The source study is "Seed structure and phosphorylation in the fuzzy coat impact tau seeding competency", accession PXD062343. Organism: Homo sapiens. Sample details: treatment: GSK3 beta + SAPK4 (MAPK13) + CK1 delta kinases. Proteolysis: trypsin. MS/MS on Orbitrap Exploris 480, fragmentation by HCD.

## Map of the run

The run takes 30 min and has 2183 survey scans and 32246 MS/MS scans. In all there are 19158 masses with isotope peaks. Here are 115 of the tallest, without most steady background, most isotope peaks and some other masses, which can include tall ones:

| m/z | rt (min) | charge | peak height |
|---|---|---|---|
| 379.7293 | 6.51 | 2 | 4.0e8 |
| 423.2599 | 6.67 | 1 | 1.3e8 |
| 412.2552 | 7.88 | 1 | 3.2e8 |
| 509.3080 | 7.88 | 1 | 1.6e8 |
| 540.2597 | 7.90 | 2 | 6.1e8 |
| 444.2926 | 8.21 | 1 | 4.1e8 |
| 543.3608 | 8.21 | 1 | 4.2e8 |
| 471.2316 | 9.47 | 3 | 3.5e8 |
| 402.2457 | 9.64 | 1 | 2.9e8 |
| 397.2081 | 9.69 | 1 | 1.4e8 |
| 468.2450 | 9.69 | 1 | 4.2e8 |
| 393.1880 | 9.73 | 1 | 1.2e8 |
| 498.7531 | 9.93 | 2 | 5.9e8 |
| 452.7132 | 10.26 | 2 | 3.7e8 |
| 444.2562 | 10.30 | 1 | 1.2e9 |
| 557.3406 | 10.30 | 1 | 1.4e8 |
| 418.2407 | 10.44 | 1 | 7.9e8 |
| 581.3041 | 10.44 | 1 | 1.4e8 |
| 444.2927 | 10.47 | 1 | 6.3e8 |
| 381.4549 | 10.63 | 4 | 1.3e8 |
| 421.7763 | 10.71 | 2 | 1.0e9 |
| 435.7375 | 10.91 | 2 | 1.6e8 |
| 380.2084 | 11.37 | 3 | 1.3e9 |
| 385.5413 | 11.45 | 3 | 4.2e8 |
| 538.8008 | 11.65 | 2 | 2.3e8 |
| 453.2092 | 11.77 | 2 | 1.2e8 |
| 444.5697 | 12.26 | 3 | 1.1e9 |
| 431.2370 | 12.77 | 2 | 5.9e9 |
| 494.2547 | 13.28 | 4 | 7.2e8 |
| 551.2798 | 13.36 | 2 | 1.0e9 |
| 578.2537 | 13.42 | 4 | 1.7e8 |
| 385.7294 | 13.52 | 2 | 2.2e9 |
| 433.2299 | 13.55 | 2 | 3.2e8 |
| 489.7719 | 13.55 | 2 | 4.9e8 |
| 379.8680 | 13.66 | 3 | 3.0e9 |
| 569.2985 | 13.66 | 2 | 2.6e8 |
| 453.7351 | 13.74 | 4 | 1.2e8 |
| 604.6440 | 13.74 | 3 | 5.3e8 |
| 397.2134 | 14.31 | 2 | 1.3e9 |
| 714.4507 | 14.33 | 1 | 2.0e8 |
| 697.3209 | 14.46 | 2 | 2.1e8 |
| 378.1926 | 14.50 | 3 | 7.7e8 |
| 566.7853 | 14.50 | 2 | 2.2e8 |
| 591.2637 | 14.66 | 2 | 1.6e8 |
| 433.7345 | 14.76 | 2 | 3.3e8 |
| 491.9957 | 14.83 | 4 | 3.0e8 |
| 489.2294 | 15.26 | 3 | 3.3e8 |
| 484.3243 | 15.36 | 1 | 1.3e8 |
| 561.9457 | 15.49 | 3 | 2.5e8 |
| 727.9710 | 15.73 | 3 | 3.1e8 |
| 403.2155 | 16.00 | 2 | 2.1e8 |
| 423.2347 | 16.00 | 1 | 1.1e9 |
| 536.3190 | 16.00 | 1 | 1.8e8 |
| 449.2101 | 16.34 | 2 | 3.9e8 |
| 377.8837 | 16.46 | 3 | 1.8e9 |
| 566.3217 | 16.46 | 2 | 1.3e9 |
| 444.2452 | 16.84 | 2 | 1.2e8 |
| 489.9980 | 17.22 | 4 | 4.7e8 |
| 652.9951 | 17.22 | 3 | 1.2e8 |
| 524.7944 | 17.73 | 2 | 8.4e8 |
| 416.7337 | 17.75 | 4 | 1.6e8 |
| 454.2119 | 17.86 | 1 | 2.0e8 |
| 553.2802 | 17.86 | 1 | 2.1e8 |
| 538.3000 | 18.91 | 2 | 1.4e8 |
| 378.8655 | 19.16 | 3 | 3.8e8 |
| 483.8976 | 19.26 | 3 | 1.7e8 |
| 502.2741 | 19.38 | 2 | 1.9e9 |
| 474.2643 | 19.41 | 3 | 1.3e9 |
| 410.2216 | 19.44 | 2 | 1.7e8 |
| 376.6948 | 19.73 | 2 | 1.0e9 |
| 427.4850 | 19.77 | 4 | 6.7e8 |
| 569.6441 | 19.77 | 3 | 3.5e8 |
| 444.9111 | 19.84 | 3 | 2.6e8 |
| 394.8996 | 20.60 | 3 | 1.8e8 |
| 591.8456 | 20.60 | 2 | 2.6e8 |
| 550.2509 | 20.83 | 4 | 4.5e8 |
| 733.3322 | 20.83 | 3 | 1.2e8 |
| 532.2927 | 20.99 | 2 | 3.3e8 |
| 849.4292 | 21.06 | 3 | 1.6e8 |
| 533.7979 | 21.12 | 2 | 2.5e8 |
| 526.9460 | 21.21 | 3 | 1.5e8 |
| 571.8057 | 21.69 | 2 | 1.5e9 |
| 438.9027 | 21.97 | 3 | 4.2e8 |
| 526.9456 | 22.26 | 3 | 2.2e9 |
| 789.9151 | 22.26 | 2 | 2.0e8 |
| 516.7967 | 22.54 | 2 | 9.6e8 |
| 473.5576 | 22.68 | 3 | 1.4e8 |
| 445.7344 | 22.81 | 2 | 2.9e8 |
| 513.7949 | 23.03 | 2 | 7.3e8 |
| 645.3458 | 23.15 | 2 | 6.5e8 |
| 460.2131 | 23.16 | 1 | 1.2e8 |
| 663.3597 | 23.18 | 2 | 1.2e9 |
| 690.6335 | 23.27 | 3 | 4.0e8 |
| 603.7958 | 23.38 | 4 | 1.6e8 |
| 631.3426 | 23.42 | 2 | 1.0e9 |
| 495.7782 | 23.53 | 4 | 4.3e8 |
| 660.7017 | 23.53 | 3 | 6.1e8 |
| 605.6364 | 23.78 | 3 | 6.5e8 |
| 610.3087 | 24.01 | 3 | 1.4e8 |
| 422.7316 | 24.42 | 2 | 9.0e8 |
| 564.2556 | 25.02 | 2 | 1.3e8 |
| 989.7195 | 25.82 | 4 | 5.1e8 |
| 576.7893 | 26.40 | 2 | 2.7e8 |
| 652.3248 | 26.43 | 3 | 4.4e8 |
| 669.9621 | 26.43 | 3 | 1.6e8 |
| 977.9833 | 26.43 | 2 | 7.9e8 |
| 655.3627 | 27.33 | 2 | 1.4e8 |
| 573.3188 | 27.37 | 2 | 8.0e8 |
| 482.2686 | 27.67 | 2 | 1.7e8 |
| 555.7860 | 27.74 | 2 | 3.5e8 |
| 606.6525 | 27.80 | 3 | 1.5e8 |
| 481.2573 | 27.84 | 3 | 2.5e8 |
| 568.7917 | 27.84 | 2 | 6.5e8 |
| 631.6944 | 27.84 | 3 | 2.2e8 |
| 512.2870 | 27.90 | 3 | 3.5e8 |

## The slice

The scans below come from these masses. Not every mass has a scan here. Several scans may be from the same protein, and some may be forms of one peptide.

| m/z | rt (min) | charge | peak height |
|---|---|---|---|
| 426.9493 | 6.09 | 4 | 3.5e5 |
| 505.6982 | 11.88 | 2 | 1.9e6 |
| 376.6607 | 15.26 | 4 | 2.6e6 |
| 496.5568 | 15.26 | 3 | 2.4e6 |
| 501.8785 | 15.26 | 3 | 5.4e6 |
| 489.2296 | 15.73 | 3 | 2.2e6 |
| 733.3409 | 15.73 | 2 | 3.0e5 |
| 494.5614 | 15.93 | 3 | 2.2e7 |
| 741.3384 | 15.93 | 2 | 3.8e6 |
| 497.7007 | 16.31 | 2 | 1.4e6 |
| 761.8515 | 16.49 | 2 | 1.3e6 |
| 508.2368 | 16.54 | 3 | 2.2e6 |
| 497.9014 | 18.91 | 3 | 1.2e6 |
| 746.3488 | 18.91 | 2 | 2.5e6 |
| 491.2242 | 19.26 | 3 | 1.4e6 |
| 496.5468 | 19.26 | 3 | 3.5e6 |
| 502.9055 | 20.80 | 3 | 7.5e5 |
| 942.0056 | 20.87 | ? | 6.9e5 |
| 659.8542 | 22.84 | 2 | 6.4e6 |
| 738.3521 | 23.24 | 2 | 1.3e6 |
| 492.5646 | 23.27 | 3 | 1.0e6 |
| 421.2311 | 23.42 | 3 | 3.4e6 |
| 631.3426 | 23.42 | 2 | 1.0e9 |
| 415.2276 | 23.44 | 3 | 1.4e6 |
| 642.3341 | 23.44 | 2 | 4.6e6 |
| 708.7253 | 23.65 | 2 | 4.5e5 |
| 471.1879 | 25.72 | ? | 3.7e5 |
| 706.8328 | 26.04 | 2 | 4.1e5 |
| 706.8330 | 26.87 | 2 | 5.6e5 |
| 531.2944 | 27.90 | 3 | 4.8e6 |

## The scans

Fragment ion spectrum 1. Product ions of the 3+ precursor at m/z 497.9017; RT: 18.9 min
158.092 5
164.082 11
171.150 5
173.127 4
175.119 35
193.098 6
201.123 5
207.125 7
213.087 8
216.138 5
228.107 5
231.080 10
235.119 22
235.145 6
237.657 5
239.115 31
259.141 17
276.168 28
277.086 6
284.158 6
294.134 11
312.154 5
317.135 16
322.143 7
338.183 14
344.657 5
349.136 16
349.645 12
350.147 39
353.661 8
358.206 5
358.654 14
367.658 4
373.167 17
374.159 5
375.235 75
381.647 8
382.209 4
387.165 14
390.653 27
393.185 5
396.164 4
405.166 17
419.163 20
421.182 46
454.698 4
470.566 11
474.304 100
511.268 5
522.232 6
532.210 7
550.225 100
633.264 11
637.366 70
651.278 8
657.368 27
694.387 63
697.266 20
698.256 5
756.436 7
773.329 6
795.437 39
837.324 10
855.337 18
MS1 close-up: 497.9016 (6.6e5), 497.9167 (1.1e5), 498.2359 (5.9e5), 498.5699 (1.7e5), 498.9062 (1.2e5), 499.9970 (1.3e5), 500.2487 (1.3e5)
Peaks accounted for:
* 175.12 = y1
* 276.17 = y2
* 375.24 = y3
* 474.30 = y4
* 237.66 = y4^2+
* 637.37 = y5
* 694.39 = y6
* 795.44 = y7
* 164.08 = b1
* 235.12 = b2
* 350.15 = b3
* 421.18 = b4
* 550.23 = b5
* 697.27 = b6
* 349.14 = b6^2+
* 855.34 = b8
* 158.09 = y1-NH3
* 259.14 = y2-NH3
* 358.21 = y3-NH3
* 532.21 = b5-H2O
* 633.26 = b6-CH4SO
* 390.65 = b7-H2O^2+
* 837.32 = b8-H2O
* 419.16 = b8-H2O^2+
* 207.13 = a2
* 522.23 = a5
* 201.12 = int(VT)
* 277.09 = int(EM(ox))
* 322.14 = int(TGY)
First choice: (+26)-HADAEM(ox)TGYVVTR
Chance of being right: 0.85
Source protein: Mitogen-activated protein kinase 13 (MAPK13, O15264)

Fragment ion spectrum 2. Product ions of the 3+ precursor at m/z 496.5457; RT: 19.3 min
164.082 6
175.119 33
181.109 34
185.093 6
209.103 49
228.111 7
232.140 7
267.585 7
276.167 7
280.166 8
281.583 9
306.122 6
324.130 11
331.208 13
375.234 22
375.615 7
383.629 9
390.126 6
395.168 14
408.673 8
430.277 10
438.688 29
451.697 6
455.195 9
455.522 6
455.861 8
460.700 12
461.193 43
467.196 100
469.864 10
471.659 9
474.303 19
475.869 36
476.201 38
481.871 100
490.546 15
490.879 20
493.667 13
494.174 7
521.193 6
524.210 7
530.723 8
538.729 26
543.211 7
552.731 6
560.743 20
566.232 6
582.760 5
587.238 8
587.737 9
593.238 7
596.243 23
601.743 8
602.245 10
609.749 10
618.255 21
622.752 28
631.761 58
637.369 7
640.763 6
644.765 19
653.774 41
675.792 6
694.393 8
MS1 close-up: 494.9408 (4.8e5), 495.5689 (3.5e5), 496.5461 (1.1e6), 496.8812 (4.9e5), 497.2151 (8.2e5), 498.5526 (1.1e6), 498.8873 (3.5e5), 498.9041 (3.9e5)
Compared with scan 1, the neutral mass is about 4.07 Da lighter. Shared peaks include that scan's y1, y2, y3, y4, y5 and y6.
Peaks accounted for:
* 175.12 = y1
* 276.17 = y2
* 375.23 = y3
* 474.30 = y4
* 637.37 = y5
* 694.39 = y6
* 582.76 = y10^2+
* 675.79 = y12^2+
* 209.10 = b2
* 324.13 = b3
* 395.17 = b4
* 281.58 = b5^2+
* 538.73 = y9-NH3^2+
* 631.76 = y11-NH3^2+
* 306.12 = b3-H2O
* 181.11 = a2
* 490.55 = prec-H2O^3+
* 490.88 = prec-NH3^3+
First choice: HADAEMTGYVVTR + a calcium ion in place of two protons (+37.947 Da) (site open)
Chance of being right: 0.90
Source protein: Mitogen-activated protein kinase 13 (MAPK13, O15264)

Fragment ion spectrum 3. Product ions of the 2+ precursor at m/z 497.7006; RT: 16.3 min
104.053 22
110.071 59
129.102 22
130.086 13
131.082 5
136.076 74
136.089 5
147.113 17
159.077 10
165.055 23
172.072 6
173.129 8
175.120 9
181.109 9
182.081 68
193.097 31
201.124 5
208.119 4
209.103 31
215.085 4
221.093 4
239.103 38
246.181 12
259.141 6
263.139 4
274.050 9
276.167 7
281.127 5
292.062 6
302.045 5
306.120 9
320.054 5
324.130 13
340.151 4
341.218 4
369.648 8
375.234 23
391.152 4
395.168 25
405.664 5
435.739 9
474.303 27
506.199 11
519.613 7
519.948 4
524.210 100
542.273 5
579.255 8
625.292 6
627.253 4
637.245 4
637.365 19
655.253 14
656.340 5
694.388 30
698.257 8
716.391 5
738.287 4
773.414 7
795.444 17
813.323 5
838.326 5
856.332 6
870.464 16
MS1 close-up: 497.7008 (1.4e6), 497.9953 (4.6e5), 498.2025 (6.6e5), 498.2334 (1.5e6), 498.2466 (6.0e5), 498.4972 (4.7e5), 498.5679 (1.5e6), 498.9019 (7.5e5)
Compared with scan 2, the neutral mass is about 493.23 Da lighter. The peaks in common include that scan's b2, b3 and b4.
Peaks accounted for:
* 182.08 = y1
* 239.10 = y2
* 340.15 = y3
* 209.10 = b2
* 324.13 = b3
* 395.17 = b4
* 524.21 = b5
* 655.25 = b6
* 813.32 = b8
* 221.09 = y2-H2O
* 306.12 = b3-H2O
* 506.20 = b5-H2O
* 637.25 = b6-H2O
* 738.29 = b7-H2O
* 369.65 = b7-H2O^2+
* 181.11 = a2
* 627.25 = a6
* 131.08 = int(TG-CO)
* 159.08 = int(TG)
* 104.05 = M immonium
* 110.07 = H immonium
* 136.08 = Y immonium
First choice: HADAEMTGY
Chance of being right: 0.99
Source protein: Mitogen-activated protein kinase 13 (MAPK13, O15264)

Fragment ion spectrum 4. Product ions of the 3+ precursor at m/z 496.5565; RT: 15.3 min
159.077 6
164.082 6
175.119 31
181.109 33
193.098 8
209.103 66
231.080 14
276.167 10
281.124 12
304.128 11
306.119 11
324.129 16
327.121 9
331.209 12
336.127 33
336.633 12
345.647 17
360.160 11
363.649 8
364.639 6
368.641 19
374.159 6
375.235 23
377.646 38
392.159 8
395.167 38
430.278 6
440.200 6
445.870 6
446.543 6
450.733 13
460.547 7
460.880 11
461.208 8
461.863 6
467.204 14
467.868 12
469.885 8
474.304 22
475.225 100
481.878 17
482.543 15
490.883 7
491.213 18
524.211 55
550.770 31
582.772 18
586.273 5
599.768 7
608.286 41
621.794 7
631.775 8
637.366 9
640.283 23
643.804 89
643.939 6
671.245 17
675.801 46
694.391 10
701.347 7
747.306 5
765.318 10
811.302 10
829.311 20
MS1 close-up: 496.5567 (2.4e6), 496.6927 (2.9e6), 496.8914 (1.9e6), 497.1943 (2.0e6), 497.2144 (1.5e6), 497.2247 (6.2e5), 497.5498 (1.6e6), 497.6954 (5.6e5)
Peaks accounted for: nothing assigned
First choice: no peptide assigned

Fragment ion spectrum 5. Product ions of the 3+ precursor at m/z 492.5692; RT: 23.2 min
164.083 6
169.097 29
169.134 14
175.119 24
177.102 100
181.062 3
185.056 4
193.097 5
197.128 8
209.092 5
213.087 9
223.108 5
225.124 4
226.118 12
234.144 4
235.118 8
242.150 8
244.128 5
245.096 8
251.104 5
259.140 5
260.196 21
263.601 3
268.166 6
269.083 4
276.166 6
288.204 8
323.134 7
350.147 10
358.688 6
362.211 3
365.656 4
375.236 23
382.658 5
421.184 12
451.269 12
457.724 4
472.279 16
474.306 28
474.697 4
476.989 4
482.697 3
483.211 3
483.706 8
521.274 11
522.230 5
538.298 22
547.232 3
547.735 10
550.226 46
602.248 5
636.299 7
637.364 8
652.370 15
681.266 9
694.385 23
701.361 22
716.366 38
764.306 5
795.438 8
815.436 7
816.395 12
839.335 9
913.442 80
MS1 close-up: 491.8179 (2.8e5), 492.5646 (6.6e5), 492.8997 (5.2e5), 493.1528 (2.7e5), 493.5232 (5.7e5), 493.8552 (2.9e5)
Compared with scan 1, this peptide measures about 16.00 Da lighter. The peaks in common include that scan's b5, y1, y2, y3, y4, y5, y6 and y7. Moved by the same mass: scan 1's b6 to 681.27, b8 to 839.34.
Peaks accounted for:
* 175.12 = y1
* 276.17 = y2
* 375.24 = y3
* 474.31 = y4
* 637.36 = y5
* 694.39 = y6
* 795.44 = y7
* 164.08 = b1
* 235.12 = b2
* 350.15 = b3
* 421.18 = b4
* 550.23 = b5
* 681.27 = b6
* 839.34 = b8
* 259.14 = y2-NH3
* 764.31 = b7-H2O
* 382.66 = b7-H2O^2+
* 522.23 = a5
* 362.21 = int(YVV)
First choice: (+26)-HADAEMTGYVVTR
Chance of being right: 0.85
Source protein: Mitogen-activated protein kinase 13 (MAPK13, O15264)

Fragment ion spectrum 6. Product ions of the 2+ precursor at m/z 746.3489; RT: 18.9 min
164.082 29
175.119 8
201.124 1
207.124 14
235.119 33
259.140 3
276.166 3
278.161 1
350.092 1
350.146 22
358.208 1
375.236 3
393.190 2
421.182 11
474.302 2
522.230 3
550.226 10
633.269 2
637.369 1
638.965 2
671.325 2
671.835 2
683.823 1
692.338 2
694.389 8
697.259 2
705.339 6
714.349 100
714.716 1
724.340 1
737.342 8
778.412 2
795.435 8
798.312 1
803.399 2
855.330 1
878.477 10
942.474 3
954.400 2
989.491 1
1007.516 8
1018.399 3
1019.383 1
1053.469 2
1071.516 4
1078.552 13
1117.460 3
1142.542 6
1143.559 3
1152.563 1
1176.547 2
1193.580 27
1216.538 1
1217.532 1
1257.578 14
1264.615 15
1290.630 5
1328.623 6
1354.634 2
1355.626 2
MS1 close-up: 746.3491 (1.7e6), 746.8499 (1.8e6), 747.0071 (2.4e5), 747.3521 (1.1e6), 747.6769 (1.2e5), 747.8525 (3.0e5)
The same neutral mass as scan 1, in a different charge state and at about the same time. The peaks in common include that scan's b8, y1, y2, y3, y4, y5, y6 and y7.
Peaks accounted for:
* 175.12 = y1
* 276.17 = y2
* 375.24 = y3
* 474.30 = y4
* 637.37 = y5
* 694.39 = y6
* 795.44 = y7
* 942.47 = y8
* 1071.52 = y9
* 1142.54 = y10
* 1257.58 = y11
* 1328.62 = y12
* 164.08 = b1
* 235.12 = b2
* 350.15 = b3
* 421.18 = b4
* 550.23 = b5
* 697.26 = b6
* 798.31 = b7
* 855.33 = b8
* 1018.40 = b9
* 1117.46 = b10
* 1216.54 = b11
* 259.14 = y2-NH3
* 358.21 = y3-NH3
* 778.41 = y7-NH3
* 878.48 = y8-CH4SO
* 1007.52 = y9-CH4SO
* 1078.55 = y10-CH4SO
* 1193.58 = y11-CH4SO
* 1264.62 = y12-CH4SO
* 954.40 = b9-CH4SO
* 1053.47 = b10-CH4SO
* 207.12 = a2
* 393.19 = a4
* 522.23 = a5
* 714.35 = prec-CH4SO^2+
* 737.34 = prec-H2O^2+
* 201.12 = int(VT)
* 1217.53 = b11 isotope
First choice: (+26)-HADAEM(ox)TGYVVTR
Chance of being right: 0.85
Source protein: Mitogen-activated protein kinase 13 (MAPK13, O15264)

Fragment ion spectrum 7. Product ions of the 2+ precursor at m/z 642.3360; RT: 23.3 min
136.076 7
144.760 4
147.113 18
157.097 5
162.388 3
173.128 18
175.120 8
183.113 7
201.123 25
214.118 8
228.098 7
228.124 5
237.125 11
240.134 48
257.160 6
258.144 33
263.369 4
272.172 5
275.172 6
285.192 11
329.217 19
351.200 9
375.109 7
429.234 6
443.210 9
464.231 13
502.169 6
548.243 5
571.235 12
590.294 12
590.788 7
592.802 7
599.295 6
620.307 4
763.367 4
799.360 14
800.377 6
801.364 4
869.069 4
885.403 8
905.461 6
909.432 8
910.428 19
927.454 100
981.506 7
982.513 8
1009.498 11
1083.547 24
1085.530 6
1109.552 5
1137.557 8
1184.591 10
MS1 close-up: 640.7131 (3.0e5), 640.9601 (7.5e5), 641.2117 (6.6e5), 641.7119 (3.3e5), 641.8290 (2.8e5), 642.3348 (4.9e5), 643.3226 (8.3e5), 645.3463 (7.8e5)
Peaks accounted for:
* 147.11 = y1
* 275.17 = y2
* 927.45 = y8
* 464.23 = y8^2+
* 1083.55 = y10
* 1184.59 = y11
* 592.80 = y11^2+
* 201.12 = b2
* 258.14 = b3
* 763.37 = b8
* 910.43 = b9
* 1009.50 = b10
* 1137.56 = b11
* 257.16 = y2-H2O
* 183.11 = b2-H2O
* 240.13 = b3-H2O
* 173.13 = a2
* 981.51 = a10
* 157.10 = int(GV)
* 982.51 = a10 isotope
First choice: VTGVPGTEFVQK plus a sodium ion in place of a proton (+21.982 Da), site not determined
Chance of being right: 0.90
Source protein: Mitogen-activated protein kinase 13 (MAPK13, O15264)

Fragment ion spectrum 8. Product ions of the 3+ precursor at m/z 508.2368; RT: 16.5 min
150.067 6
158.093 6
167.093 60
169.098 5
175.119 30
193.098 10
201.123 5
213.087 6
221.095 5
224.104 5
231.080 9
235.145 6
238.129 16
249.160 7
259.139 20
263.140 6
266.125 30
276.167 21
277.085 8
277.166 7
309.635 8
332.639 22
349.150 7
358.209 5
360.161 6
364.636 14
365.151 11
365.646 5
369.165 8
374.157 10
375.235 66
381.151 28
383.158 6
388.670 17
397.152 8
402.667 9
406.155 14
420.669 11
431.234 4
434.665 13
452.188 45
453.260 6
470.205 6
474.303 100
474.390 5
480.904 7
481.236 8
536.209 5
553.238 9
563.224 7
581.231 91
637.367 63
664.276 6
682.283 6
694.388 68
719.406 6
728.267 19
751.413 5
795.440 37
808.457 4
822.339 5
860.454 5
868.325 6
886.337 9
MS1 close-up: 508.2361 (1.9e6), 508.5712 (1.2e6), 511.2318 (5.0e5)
Peaks accounted for:
* 175.12 = y1
* 276.17 = y2
* 375.24 = y3
* 474.30 = y4
* 637.37 = y5
* 694.39 = y6
* 795.44 = y7
* 266.13 = b2
* 381.15 = b3
* 452.19 = b4
* 581.23 = b5
* 728.27 = b6
* 364.64 = b6^2+
* 886.34 = b8
* 158.09 = y1-NH3
* 259.14 = y2-NH3
* 358.21 = y3-NH3
* 563.22 = b5-H2O
* 406.16 = b7-H2O^2+
* 822.34 = b8-CH4SO
* 868.33 = b8-H2O
* 434.67 = b8-H2O^2+
* 167.09 = a1
* 238.13 = a2
* 553.24 = a5
* 201.12 = int(VT)
* 235.15 = int(YV-CO)
* 263.14 = int(YV)
* 277.09 = int(EM(ox))
First choice: H(cam)ADAEM(ox)TGYVVTR
Chance of being right: 0.50
Lower-ranked matches: (cam)-HADAEM(ox)TGYVVTR (0.20)
Too few site-determining ions to place the modification firmly.
Source protein: Mitogen-activated protein kinase 13 (MAPK13, O15264), if the peptide is right

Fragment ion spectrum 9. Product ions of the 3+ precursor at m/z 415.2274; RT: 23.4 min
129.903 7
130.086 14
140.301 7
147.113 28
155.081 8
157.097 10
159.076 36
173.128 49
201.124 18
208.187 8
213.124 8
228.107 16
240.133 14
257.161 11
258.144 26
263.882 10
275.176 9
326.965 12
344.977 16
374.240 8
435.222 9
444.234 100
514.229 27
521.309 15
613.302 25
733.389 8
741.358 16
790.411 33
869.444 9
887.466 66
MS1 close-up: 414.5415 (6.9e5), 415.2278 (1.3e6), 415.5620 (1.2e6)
Peaks accounted for:
* 147.11 = y1
* 374.24 = y3
* 521.31 = y4
* 733.39 = y6
* 790.41 = y7
* 887.47 = y8
* 444.23 = y8^2+
* 201.12 = b2
* 258.14 = b3
* 130.09 = y1-NH3
* 257.16 = y2-H2O
* 240.13 = b3-H2O
* 173.13 = a2
* 155.08 = int(PG)
* 157.10 = int(GV)
* 159.08 = int(TG)
* 514.23 = int(PGT(-h2o)EF)
* 613.30 = int(PGT(-h2o)EFV)
First choice: VTGVPGT(-h2o)EFVQK
Chance of being right: 0.50
Lower-ranked matches: VTGVPGTE(-h2o)FVQK (0.40)
Too few site-determining ions to place the modification firmly.
Source protein: Mitogen-activated protein kinase 13 (MAPK13, O15264)

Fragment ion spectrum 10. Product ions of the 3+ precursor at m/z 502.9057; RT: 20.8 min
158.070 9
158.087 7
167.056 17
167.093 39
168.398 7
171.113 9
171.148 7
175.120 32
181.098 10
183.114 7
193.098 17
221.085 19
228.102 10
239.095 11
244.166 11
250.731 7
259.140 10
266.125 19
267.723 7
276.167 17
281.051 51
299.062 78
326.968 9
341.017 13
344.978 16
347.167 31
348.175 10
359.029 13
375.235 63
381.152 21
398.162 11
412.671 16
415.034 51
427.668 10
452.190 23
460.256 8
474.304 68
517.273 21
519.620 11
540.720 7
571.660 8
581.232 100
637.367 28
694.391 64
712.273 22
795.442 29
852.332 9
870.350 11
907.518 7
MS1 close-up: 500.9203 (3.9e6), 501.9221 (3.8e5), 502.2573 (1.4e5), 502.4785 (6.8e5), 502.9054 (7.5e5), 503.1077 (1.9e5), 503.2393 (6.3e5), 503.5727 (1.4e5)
Compared with scan 2, the neutral mass is about 19.08 Da heavier. The peaks in common include that scan's y1, y2, y3, y4, y5 and y6.
Peaks accounted for:
* 175.12 = y1
* 276.17 = y2
* 375.24 = y3
* 474.30 = y4
* 637.37 = y5
* 694.39 = y6
* 795.44 = y7
* 266.13 = b2
* 381.15 = b3
* 452.19 = b4
* 581.23 = b5
* 712.27 = b6
* 870.35 = b8
* 259.14 = y2-NH3
* 398.16 = b7-H2O^2+
* 852.33 = b8-H2O
* 167.09 = a1
First choice: H(cam)ADAEMTGYVVTR
Chance of being right: 0.60
Lower-ranked matches: (cam)-HADAEMTGYVVTR (0.10)
Too few site-determining ions to place the modification firmly.
Source protein: Mitogen-activated protein kinase 13 (MAPK13, O15264), if the peptide is right

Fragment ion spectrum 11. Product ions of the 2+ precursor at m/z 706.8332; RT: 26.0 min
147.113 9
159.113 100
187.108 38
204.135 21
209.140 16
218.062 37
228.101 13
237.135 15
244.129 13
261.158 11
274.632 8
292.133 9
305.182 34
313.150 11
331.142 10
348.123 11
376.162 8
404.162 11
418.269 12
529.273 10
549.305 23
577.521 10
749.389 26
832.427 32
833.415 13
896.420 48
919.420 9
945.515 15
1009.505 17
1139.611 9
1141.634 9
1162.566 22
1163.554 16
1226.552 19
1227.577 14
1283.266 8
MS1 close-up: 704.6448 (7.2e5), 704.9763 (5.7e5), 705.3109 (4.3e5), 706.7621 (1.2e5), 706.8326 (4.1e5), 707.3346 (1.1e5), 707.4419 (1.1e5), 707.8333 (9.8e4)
Peaks accounted for:
* 147.11 = y1
* 204.14 = y2
* 305.18 = y3
* 418.27 = y4
* 549.31 = y5
* 749.39 = y7
* 896.42 = y8
* 1009.51 = y9
* 1226.55 = y11
* 187.11 = b2
* 244.13 = b3
* 404.16 = b4
* 832.43 = y8-CH4SO
* 1162.57 = y11-CH4SO
* 159.11 = a2
* 376.16 = a4
* 218.06 = int(GC(cam))
* 331.14 = int(GC(cam)I)
* 348.12 = int(M(ox)AE)
First choice: SVGC(cam)IM(ox)AEMITGK
Chance of being right: 0.50
Lower-ranked matches: SVGC(cam)IM(ox)AEMLTGK (0.50)
I/L variants: identical fragment masses.
Source protein: Mitogen-activated protein kinase 13 (MAPK13, O15264) (or a close relative)

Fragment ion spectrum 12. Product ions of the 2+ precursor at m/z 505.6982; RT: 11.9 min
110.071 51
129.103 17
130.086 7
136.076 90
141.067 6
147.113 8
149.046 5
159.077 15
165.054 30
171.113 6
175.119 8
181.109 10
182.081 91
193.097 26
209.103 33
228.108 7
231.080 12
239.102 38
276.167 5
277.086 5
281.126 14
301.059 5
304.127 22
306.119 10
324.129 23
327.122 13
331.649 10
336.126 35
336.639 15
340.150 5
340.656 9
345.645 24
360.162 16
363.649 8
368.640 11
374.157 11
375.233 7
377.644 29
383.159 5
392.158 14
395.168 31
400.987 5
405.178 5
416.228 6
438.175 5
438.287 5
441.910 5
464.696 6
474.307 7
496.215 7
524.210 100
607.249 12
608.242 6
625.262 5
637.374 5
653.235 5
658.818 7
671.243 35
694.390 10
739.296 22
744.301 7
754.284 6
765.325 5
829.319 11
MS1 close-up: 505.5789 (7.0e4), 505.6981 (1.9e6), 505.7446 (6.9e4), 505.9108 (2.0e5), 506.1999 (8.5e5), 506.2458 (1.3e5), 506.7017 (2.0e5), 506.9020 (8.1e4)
Relative to scan 3, the neutral mass is about 16.00 Da heavier. Recurring here: that scan's b2, b3, b4, b5, y1, y2 and y3. Shifted by that mass: that scan's b6 to 671.24, b8 to 829.32.
Peaks accounted for:
* 182.08 = y1
* 239.10 = y2
* 340.15 = y3
* 209.10 = b2
* 324.13 = b3
* 395.17 = b4
* 524.21 = b5
* 671.24 = b6
* 336.13 = b6^2+
* 829.32 = b8
* 306.12 = b3-H2O
* 607.25 = b6-CH4SO
* 653.24 = b6-H2O
* 327.12 = b6-H2O^2+
* 754.28 = b7-H2O
* 377.64 = b7-H2O^2+
* 181.11 = a2
* 496.22 = a5
* 141.07 = int(TG-H2O)
* 159.08 = int(TG)
* 277.09 = int(EM(ox))
* 110.07 = H immonium
* 136.08 = Y immonium
First choice: HADAEM(ox)TGY
Chance of being right: 0.99
Source protein: Mitogen-activated protein kinase 13 (MAPK13, O15264)

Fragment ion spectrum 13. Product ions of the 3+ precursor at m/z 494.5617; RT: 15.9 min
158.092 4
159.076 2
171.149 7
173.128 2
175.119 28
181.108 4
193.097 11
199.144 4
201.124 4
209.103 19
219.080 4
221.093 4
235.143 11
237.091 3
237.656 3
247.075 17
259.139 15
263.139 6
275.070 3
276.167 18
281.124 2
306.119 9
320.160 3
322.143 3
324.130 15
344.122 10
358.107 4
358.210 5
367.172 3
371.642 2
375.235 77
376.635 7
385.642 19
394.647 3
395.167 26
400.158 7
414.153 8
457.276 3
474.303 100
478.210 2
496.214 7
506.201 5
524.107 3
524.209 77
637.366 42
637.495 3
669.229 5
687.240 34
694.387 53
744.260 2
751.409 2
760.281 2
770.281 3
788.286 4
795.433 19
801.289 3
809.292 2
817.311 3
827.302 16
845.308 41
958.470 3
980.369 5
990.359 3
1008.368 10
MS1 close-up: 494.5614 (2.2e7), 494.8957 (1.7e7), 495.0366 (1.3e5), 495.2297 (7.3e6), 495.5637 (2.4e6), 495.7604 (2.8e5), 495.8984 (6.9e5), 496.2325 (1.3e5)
Relative to scan 2, the neutral mass is about 5.95 Da lighter. Shared peaks include that scan's b3, b4, y1, y2, y3, y4, y5 and y6.
Peaks accounted for:
* 175.12 = y1
* 276.17 = y2
* 375.24 = y3
* 474.30 = y4
* 237.66 = y4^2+
* 637.37 = y5
* 694.39 = y6
* 795.43 = y7
* 958.47 = y8
* 209.10 = b2
* 324.13 = b3
* 395.17 = b4
* 524.21 = b5
* 687.24 = b6
* 344.12 = b6^2+
* 788.29 = b7
* 394.65 = b7^2+
* 845.31 = b8
* 1008.37 = b9
* 158.09 = y1-NH3
* 259.14 = y2-NH3
* 358.21 = y3-NH3
* 457.28 = y4-NH3
* 306.12 = b3-H2O
* 506.20 = b5-H2O
* 669.23 = b6-H2O
* 770.28 = b7-H2O
* 385.64 = b7-H2O^2+
* 827.30 = b8-H2O
* 414.15 = b8-H2O^2+
* 990.36 = b9-H2O
* 181.11 = a2
* 367.17 = a4
* 496.21 = a5
* 817.31 = a8
* 159.08 = int(TG)
* 171.15 = int(VV-CO)
* 173.13 = int(VT-CO)
* 193.10 = int(GY-CO)
* 199.14 = int(VV)
* 201.12 = int(VT)
* 221.09 = int(GY)
* 235.14 = int(YV-CO)
* 263.14 = int(YV)
* 320.16 = int(GYV)
First choice: HADAEM(diox)TGYVVTR
Chance of being right: 0.90
Source protein: Mitogen-activated protein kinase 13 (MAPK13, O15264)

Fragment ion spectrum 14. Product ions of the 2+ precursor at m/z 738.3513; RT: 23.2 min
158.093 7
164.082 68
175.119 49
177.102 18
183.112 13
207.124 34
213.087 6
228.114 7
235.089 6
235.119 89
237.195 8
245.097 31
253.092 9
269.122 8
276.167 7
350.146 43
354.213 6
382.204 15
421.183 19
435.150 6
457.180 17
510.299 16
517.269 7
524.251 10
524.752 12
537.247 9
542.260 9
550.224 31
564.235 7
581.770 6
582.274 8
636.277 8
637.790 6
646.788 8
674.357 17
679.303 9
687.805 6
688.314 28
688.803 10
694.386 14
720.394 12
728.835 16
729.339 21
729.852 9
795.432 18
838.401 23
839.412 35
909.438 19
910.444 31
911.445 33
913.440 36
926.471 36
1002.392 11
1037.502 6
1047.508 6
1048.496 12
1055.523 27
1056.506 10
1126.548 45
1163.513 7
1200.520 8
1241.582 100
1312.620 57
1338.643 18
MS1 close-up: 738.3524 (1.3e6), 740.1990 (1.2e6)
Same neutral mass as scan 5, at another charge and at about the same time. The peaks in common include that scan's b2, b3, b4, b5, y1, y2, y6 and y7.
Peaks accounted for:
* 175.12 = y1
* 276.17 = y2
* 694.39 = y6
* 795.43 = y7
* 926.47 = y8
* 1055.52 = y9
* 1126.55 = y10
* 1241.58 = y11
* 1312.62 = y12
* 164.08 = b1
* 235.12 = b2
* 350.15 = b3
* 421.18 = b4
* 550.22 = b5
* 1002.39 = b9
* 1200.52 = b11
* 158.09 = y1-NH3
* 909.44 = y8-NH3
* 1037.50 = y9-H2O
* 207.12 = a2
* 729.34 = prec-H2O^2+
First choice: (+26)-HADAEMTGYVVTR
Chance of being right: 0.90
Source protein: Mitogen-activated protein kinase 13 (MAPK13, O15264)

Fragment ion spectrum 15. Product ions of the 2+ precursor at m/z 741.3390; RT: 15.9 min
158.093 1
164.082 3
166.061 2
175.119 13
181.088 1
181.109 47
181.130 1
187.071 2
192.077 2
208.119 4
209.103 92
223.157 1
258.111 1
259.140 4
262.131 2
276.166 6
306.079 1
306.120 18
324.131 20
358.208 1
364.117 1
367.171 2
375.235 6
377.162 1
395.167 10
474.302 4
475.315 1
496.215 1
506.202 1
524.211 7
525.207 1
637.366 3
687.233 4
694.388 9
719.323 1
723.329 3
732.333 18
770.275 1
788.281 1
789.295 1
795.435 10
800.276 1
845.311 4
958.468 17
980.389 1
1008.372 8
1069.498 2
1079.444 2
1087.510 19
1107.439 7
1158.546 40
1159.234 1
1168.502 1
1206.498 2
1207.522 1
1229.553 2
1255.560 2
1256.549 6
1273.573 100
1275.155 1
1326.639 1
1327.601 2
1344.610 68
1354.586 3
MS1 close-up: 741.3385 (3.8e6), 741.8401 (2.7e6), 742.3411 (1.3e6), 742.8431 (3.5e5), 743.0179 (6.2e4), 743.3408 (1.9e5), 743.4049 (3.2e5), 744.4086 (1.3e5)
The same neutral mass as scan 13, at another charge and at about the same time. The peaks in common include that scan's y1, y2, y3, y4, y5, y6, y7 and y8.
Peaks accounted for:
* 175.12 = y1
* 276.17 = y2
* 375.24 = y3
* 474.30 = y4
* 637.37 = y5
* 694.39 = y6
* 795.44 = y7
* 958.47 = y8
* 1087.51 = y9
* 1158.55 = y10
* 1273.57 = y11
* 1344.61 = y12
* 209.10 = b2
* 324.13 = b3
* 395.17 = b4
* 524.21 = b5
* 788.28 = b7
* 845.31 = b8
* 1008.37 = b9
* 1107.44 = b10
* 1206.50 = b11
* 158.09 = y1-NH3
* 259.14 = y2-NH3
* 358.21 = y3-NH3
* 1069.50 = y9-H2O
* 1255.56 = y11-H2O
* 1256.55 = y11-NH3
* 306.12 = b3-H2O
* 506.20 = b5-H2O
* 770.28 = b7-H2O
* 181.11 = a2
* 367.17 = a4
* 496.22 = a5
* 1079.44 = a10
* 732.33 = prec-H2O^2+
* 187.07 = int(AD)
* 258.11 = int(ADA)
* 364.12 = int(AEM(diox))
First choice: HADAEM(diox)TGYVVTR
Chance of being right: 0.90
Source protein: Mitogen-activated protein kinase 13 (MAPK13, O15264)

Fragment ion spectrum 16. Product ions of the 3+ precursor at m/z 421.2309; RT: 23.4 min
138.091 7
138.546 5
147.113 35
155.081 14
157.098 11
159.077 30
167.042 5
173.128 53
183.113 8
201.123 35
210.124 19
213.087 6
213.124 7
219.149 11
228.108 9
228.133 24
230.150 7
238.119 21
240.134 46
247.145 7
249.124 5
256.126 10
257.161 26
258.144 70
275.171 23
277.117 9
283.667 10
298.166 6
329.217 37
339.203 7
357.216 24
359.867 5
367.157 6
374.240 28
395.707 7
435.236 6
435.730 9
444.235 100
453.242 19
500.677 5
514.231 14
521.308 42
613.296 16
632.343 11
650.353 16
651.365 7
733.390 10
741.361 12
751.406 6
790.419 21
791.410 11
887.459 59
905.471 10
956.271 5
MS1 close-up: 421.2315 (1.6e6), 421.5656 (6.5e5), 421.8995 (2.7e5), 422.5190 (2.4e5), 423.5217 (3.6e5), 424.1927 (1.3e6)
Relative to scan 7, the neutral mass is about 21.99 Da lighter. The peaks in common include scan 7's b2, b3, y1 and y2. Shifted by that mass, divided by the ion's charge: that scan's y8 to 905.47, y8^2+ to 453.24.
Peaks accounted for:
* 147.11 = y1
* 275.17 = y2
* 138.09 = y2^2+
* 374.24 = y3
* 521.31 = y4
* 650.35 = y5
* 751.41 = y6
* 905.47 = y8
* 453.24 = y8^2+
* 201.12 = b2
* 258.14 = b3
* 357.22 = b4
* 257.16 = y2-H2O
* 632.34 = y5-H2O
* 733.39 = y6-H2O
* 790.42 = y7-H2O
* 395.71 = y7-H2O^2+
* 887.46 = y8-H2O
* 444.24 = y8-H2O^2+
* 183.11 = b2-H2O
* 240.13 = b3-H2O
* 339.20 = b4-H2O
* 173.13 = a2
* 230.15 = a3
* 329.22 = a4
* 155.08 = int(PG)
* 157.10 = int(GV)
* 159.08 = int(TG)
* 219.15 = int(FV-CO)
* 228.13 = int(VQ)
* 247.15 = int(FV)
* 249.12 = int(EF-CO)
* 277.12 = int(EF)
First choice: VTGVPGTEFVQK
Chance of being right: 0.99
Source protein: Mitogen-activated protein kinase 13 (MAPK13, O15264)

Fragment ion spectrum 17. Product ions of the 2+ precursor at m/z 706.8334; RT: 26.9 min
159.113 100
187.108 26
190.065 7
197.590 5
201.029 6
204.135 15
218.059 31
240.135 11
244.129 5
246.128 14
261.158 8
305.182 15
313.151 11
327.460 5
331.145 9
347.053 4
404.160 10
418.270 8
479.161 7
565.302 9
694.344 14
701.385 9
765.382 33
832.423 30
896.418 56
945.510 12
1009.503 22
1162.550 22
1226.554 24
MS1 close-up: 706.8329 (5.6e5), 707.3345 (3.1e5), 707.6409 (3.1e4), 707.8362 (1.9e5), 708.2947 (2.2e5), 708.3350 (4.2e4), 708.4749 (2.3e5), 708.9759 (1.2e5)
Peaks accounted for:
* 204.14 = y2
* 305.18 = y3
* 418.27 = y4
* 565.30 = y5
* 694.34 = y6
* 765.38 = y7
* 896.42 = y8
* 1009.50 = y9
* 1226.55 = y11
* 187.11 = b2
* 244.13 = b3
* 404.16 = b4
* 701.39 = y7-CH4SO
* 832.42 = y8-CH4SO
* 945.51 = y9-CH4SO
* 159.11 = a2
* 190.07 = int(GC(cam)-CO)
* 218.06 = int(GC(cam))
* 331.15 = int(GC(cam)I)
* 479.16 = int(MAEM(ox))
First choice: SVGC(cam)IMAEM(ox)ITGK
Chance of being right: 0.50
Lower-ranked matches: SVGC(cam)IMAEM(ox)LTGK (0.50)
I/L variants: identical fragment masses.
Source protein: Mitogen-activated protein kinase 13 (MAPK13, O15264) (or a close relative)

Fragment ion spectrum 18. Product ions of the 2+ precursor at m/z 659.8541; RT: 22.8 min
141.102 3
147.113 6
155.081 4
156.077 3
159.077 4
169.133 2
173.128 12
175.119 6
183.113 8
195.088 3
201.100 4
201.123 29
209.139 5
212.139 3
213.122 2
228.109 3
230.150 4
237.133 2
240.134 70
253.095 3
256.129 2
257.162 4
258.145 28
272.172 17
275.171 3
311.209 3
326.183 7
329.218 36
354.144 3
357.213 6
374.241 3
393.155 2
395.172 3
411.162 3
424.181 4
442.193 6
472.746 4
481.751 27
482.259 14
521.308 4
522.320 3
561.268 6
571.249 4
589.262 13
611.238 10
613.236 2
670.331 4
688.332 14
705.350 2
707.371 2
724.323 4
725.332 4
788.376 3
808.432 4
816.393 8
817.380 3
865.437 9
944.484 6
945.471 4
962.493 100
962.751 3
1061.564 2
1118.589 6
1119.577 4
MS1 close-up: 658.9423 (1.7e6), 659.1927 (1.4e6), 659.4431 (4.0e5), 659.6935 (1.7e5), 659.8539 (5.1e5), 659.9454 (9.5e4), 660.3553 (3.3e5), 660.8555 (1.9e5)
Compared with scan 16, the neutral mass is about 57.02 Da heavier. Recurring here: scan 16's b2, b3, b4, y1, y2, y3 and y4. Moved by the same mass, divided by the ion's charge: scan 16's y5 to 707.37, y8 to 962.49, y8^2+ to 481.75.
Peaks accounted for:
* 147.11 = y1
* 275.17 = y2
* 374.24 = y3
* 521.31 = y4
* 707.37 = y5
* 865.44 = y7
* 962.49 = y8
* 481.75 = y8^2+
* 1061.56 = y9
* 1118.59 = y10
* 201.12 = b2
* 258.15 = b3
* 357.21 = b4
* 945.47 = b9
* 257.16 = y2-H2O
* 944.48 = y8-H2O
* 472.75 = y8-H2O^2+
* 183.11 = b2-H2O
* 240.13 = b3-H2O
* 173.13 = a2
* 230.15 = a3
* 329.22 = a4
* 155.08 = int(PG)
* 159.08 = int(TG)
* 256.13 = int(PGT)
* 442.19 = int(PGTE(cam))
* 561.27 = int(E(cam)FVQ)
* 589.26 = int(PGTE(cam)F)
* 688.33 = int(PGTE(cam)FV)
First choice: VTGVPGTE(cam)FVQK
Chance of being right: 0.90
Source protein: Mitogen-activated protein kinase 13 (MAPK13, O15264)

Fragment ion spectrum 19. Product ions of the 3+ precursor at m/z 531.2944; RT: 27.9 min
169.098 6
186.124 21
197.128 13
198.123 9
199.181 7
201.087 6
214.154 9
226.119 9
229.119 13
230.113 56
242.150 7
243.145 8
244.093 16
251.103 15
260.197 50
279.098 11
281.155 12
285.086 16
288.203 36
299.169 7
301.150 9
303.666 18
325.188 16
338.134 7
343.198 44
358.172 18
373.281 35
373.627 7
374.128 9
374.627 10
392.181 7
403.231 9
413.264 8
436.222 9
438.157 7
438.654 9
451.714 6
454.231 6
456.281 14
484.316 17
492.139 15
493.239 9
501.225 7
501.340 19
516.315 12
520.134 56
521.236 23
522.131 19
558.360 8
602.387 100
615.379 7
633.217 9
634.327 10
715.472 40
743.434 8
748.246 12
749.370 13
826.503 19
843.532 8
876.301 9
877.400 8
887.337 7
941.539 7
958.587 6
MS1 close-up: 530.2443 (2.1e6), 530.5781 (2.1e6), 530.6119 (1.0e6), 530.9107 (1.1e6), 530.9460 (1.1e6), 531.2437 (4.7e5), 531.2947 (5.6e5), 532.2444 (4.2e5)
Peaks accounted for:
* 260.20 = y2
* 373.28 = y3
* 501.34 = y4
* 602.39 = y5
* 715.47 = y6
* 843.53 = y7
* 243.15 = b2
* 358.17 = b3
* 521.24 = b4
* 877.40 = b7
* 484.32 = y4-NH3
* 826.50 = y7-NH3
* 413.26 = y7-H2O^2+
* 941.54 = y8-NH3
* 226.12 = b2-NH3
* 493.24 = a4
* 325.19 = int(QLT-H2O)
* 343.20 = int(QLT)
* 392.18 = int(DYL)
* 456.28 = int(LTQI)
First choice: (cam)-GKDYLDQLTQILK
Chance of being right: 0.35
Lower-ranked matches: GKD(cam)YLDQLTQILK (0.25); GK(cam)DYLDQLTQILK (0.15)
Too few site-determining ions to place the modification firmly.
Source protein: Mitogen-activated protein kinase 13 (MAPK13, O15264), if the peptide is right

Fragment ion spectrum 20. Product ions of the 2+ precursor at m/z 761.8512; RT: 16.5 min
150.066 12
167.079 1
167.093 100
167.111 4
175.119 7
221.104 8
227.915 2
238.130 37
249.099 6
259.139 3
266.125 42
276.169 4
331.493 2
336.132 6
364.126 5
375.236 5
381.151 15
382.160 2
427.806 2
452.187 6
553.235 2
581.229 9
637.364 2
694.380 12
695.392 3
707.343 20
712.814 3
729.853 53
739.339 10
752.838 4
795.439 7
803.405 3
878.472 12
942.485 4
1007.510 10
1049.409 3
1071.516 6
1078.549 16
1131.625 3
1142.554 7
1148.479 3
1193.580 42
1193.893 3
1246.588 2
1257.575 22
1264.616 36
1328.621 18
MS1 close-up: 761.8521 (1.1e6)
Against scan 1, this peptide measures about 31.00 Da heavier. The peaks in common include that scan's y1, y2, y3, y5, y6 and y7. Shifted by that mass: scan 1's b2 to 266.13, b3 to 381.15, b4 to 452.19, b5 to 581.23.
Peaks accounted for:
* 175.12 = y1
* 276.17 = y2
* 375.24 = y3
* 637.36 = y5
* 694.38 = y6
* 795.44 = y7
* 942.49 = y8
* 1071.52 = y9
* 1142.55 = y10
* 1257.58 = y11
* 1328.62 = y12
* 266.13 = b2
* 381.15 = b3
* 452.19 = b4
* 581.23 = b5
* 1049.41 = b9
* 1148.48 = b10
* 259.14 = y2-NH3
* 878.47 = y8-CH4SO
* 1078.55 = y10-CH4SO
* 1193.58 = y11-CH4SO
* 1264.62 = y12-CH4SO
* 167.09 = a1
* 238.13 = a2
* 553.24 = a5
* 729.85 = prec-CH4SO^2+
* 752.84 = prec-H2O^2+
First choice: H(cam)ADAEM(ox)TGYVVTR
Chance of being right: 0.70
Lower-ranked matches: (cam)-HADAEM(ox)TGYVVTR (0.20)
Too few site-determining ions to place the modification firmly.
Source protein: Mitogen-activated protein kinase 13 (MAPK13, O15264)

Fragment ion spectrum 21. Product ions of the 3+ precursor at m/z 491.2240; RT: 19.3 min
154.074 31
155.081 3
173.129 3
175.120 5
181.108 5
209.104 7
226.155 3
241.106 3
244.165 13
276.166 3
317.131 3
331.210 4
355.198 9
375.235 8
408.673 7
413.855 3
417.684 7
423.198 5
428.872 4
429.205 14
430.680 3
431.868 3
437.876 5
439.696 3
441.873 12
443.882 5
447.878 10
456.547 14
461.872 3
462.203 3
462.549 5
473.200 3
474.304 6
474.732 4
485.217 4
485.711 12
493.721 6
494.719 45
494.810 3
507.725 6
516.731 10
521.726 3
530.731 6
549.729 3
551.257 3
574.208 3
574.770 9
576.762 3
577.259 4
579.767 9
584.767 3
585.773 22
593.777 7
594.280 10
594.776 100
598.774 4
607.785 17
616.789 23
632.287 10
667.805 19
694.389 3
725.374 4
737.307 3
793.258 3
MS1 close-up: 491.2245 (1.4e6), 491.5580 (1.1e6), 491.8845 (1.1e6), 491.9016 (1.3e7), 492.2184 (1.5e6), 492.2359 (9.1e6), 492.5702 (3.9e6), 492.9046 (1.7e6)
Peaks accounted for:
* 175.12 = y1
* 276.17 = y2
* 375.24 = y3
* 474.30 = y4
* 694.39 = y6
* 574.77 = y10^2+
* 632.29 = y11^2+
* 667.81 = y12^2+
* 209.10 = b2
* 181.11 = a2
* 485.22 = prec-H2O^3+
First choice: HADAEMTGYVVTR with a sodium ion in place of a proton (+21.982 Da) (unlocalised)
Chance of being right: 0.40
Source protein: Mitogen-activated protein kinase 13 (MAPK13, O15264), if the peptide is right

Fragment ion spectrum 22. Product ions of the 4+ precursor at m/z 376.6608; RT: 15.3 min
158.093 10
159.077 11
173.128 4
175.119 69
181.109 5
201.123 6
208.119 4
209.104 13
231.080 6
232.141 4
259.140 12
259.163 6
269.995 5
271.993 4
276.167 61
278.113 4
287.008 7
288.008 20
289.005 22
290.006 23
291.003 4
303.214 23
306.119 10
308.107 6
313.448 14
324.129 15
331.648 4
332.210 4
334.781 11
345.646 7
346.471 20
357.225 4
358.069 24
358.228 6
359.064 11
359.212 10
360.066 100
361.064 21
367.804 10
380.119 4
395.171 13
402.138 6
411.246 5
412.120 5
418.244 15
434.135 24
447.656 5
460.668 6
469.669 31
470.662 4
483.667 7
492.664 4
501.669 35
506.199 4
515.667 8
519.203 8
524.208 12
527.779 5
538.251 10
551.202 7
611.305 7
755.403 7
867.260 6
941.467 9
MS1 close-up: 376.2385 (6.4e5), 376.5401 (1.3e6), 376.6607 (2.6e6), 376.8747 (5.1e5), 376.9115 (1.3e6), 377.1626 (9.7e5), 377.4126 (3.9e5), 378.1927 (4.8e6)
Compared with scan 2, this peptide measures about 16.00 Da heavier. Shared peaks include that scan's b2, b3, b4, y1 and y2.
Peaks accounted for:
* 175.12 = y1
* 276.17 = y2
* 209.10 = b2
* 324.13 = b3
* 395.17 = b4
* 867.26 = b8
* 434.14 = b8^2+
* 515.67 = b9^2+
* 158.09 = y1-NH3
* 259.14 = y2-NH3
* 357.23 = y3-H2O
* 306.12 = b3-H2O
* 181.11 = a2
First choice: HADAEM(ox)TGYVVTR, carrying a calcium ion in place of two protons (+37.947 Da) at an undetermined site
Chance of being right: 0.90
Source protein: Mitogen-activated protein kinase 13 (MAPK13, O15264)

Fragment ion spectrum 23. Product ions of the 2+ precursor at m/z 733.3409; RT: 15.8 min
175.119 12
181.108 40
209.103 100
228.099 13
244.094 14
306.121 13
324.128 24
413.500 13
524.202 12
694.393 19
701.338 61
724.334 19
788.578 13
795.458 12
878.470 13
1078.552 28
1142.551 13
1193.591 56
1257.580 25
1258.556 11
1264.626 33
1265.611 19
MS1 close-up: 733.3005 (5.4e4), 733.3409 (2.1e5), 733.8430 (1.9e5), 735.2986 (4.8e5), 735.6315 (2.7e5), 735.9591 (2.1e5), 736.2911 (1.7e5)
Against scan 6, the neutral mass is about 26.02 Da lighter. Recurring here: scan 6's y1, y6, y10 and y11. Moved by the same mass: that scan's b2 to 209.10, b3 to 324.13.
Peaks accounted for:
* 175.12 = y1
* 694.39 = y6
* 1142.55 = y10
* 1257.58 = y11
* 209.10 = b2
* 324.13 = b3
* 878.47 = y8-CH4SO
* 1078.55 = y10-CH4SO
* 1264.63 = y12-CH4SO
* 306.12 = b3-H2O
* 181.11 = a2
* 701.34 = prec-CH4SO^2+
* 724.33 = prec-H2O^2+
First choice: HADAEM(ox)TGYVVTR
Chance of being right: 0.90
Source protein: Mitogen-activated protein kinase 13 (MAPK13, O15264)

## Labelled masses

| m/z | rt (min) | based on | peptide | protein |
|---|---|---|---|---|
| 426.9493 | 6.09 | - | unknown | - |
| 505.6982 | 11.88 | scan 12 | HADAEM(ox)TGY | MAPK13 |
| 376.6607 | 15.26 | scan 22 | HADAEM(ox)TGYVVTR with a calcium ion in place of two protons (+37.947 Da) (unlocalised) | MAPK13 |
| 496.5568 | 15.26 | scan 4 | unknown | - |
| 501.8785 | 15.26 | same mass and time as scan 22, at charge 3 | HADAEM(ox)TGYVVTR, carrying a calcium ion in place of two protons (+37.947 Da) at an undetermined site | MAPK13 |
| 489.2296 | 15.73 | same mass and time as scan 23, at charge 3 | HADAEM(ox)TGYVVTR | MAPK13 |
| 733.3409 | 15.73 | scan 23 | HADAEM(ox)TGYVVTR | MAPK13 |
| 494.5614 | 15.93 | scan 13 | HADAEM(diox)TGYVVTR | MAPK13 |
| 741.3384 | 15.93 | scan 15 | HADAEM(diox)TGYVVTR | MAPK13 |
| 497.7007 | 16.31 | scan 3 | HADAEMTGY | MAPK13 |
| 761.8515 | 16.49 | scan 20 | H(cam)ADAEM(ox)TGYVVTR (site uncertain) | MAPK13 |
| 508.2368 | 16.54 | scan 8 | H(cam)ADAEM(ox)TGYVVTR (only a guess) | MAPK13, if the peptide is right |
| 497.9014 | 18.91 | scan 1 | (+26)-HADAEM(ox)TGYVVTR | MAPK13 |
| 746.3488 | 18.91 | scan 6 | (+26)-HADAEM(ox)TGYVVTR | MAPK13 |
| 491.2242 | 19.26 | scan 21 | HADAEMTGYVVTR and a sodium ion in place of a proton (+21.982 Da), position not fixed by the fragments (only a guess) | MAPK13, if the peptide is right |
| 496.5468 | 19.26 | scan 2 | HADAEMTGYVVTR, carrying a calcium ion in place of two protons (+37.947 Da) at an undetermined site | MAPK13 |
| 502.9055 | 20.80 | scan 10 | H(cam)ADAEMTGYVVTR (uncertain) | MAPK13, if the peptide is right |
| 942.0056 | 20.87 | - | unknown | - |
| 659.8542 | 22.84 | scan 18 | VTGVPGTE(cam)FVQK | MAPK13 |
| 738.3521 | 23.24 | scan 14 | (+26)-HADAEMTGYVVTR | MAPK13 |
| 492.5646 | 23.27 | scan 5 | (+26)-HADAEMTGYVVTR | MAPK13 |
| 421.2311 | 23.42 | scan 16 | VTGVPGTEFVQK | MAPK13 |
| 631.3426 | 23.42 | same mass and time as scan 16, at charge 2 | VTGVPGTEFVQK | MAPK13 |
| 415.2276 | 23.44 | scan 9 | VTGVPGT(-h2o)EFVQK (site uncertain) | MAPK13 |
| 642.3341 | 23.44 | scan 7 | VTGVPGTEFVQK, carrying a sodium ion in place of a proton (+21.982 Da) at an undetermined site | MAPK13 |
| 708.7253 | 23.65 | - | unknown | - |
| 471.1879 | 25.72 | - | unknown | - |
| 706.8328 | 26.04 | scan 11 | SVGC(cam)IM(ox)AEMITGK (I or L uncertain) | MAPK13 (or a close relative) |
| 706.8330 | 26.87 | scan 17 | SVGC(cam)IMAEM(ox)ITGK (I or L uncertain) | MAPK13 (or a close relative) |
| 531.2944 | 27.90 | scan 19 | (cam)-GKDYLDQLTQILK (only a guess) | MAPK13, if the peptide is right |

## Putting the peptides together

- Scans 1, 2, 3, 5, 6, 7, 9, 11, 12, 13, 14, 15, 16, 17, 18, 20, 22 and 23: 4 peptides of Mitogen-activated protein kinase 13 (MAPK13, O15264). These scans cover residues 174-186, 208-220 and 238-249 of its 365 residues. 1 of the peptides could also come from a close relative. Scans 8, 10, 19 and 21 may belong here too.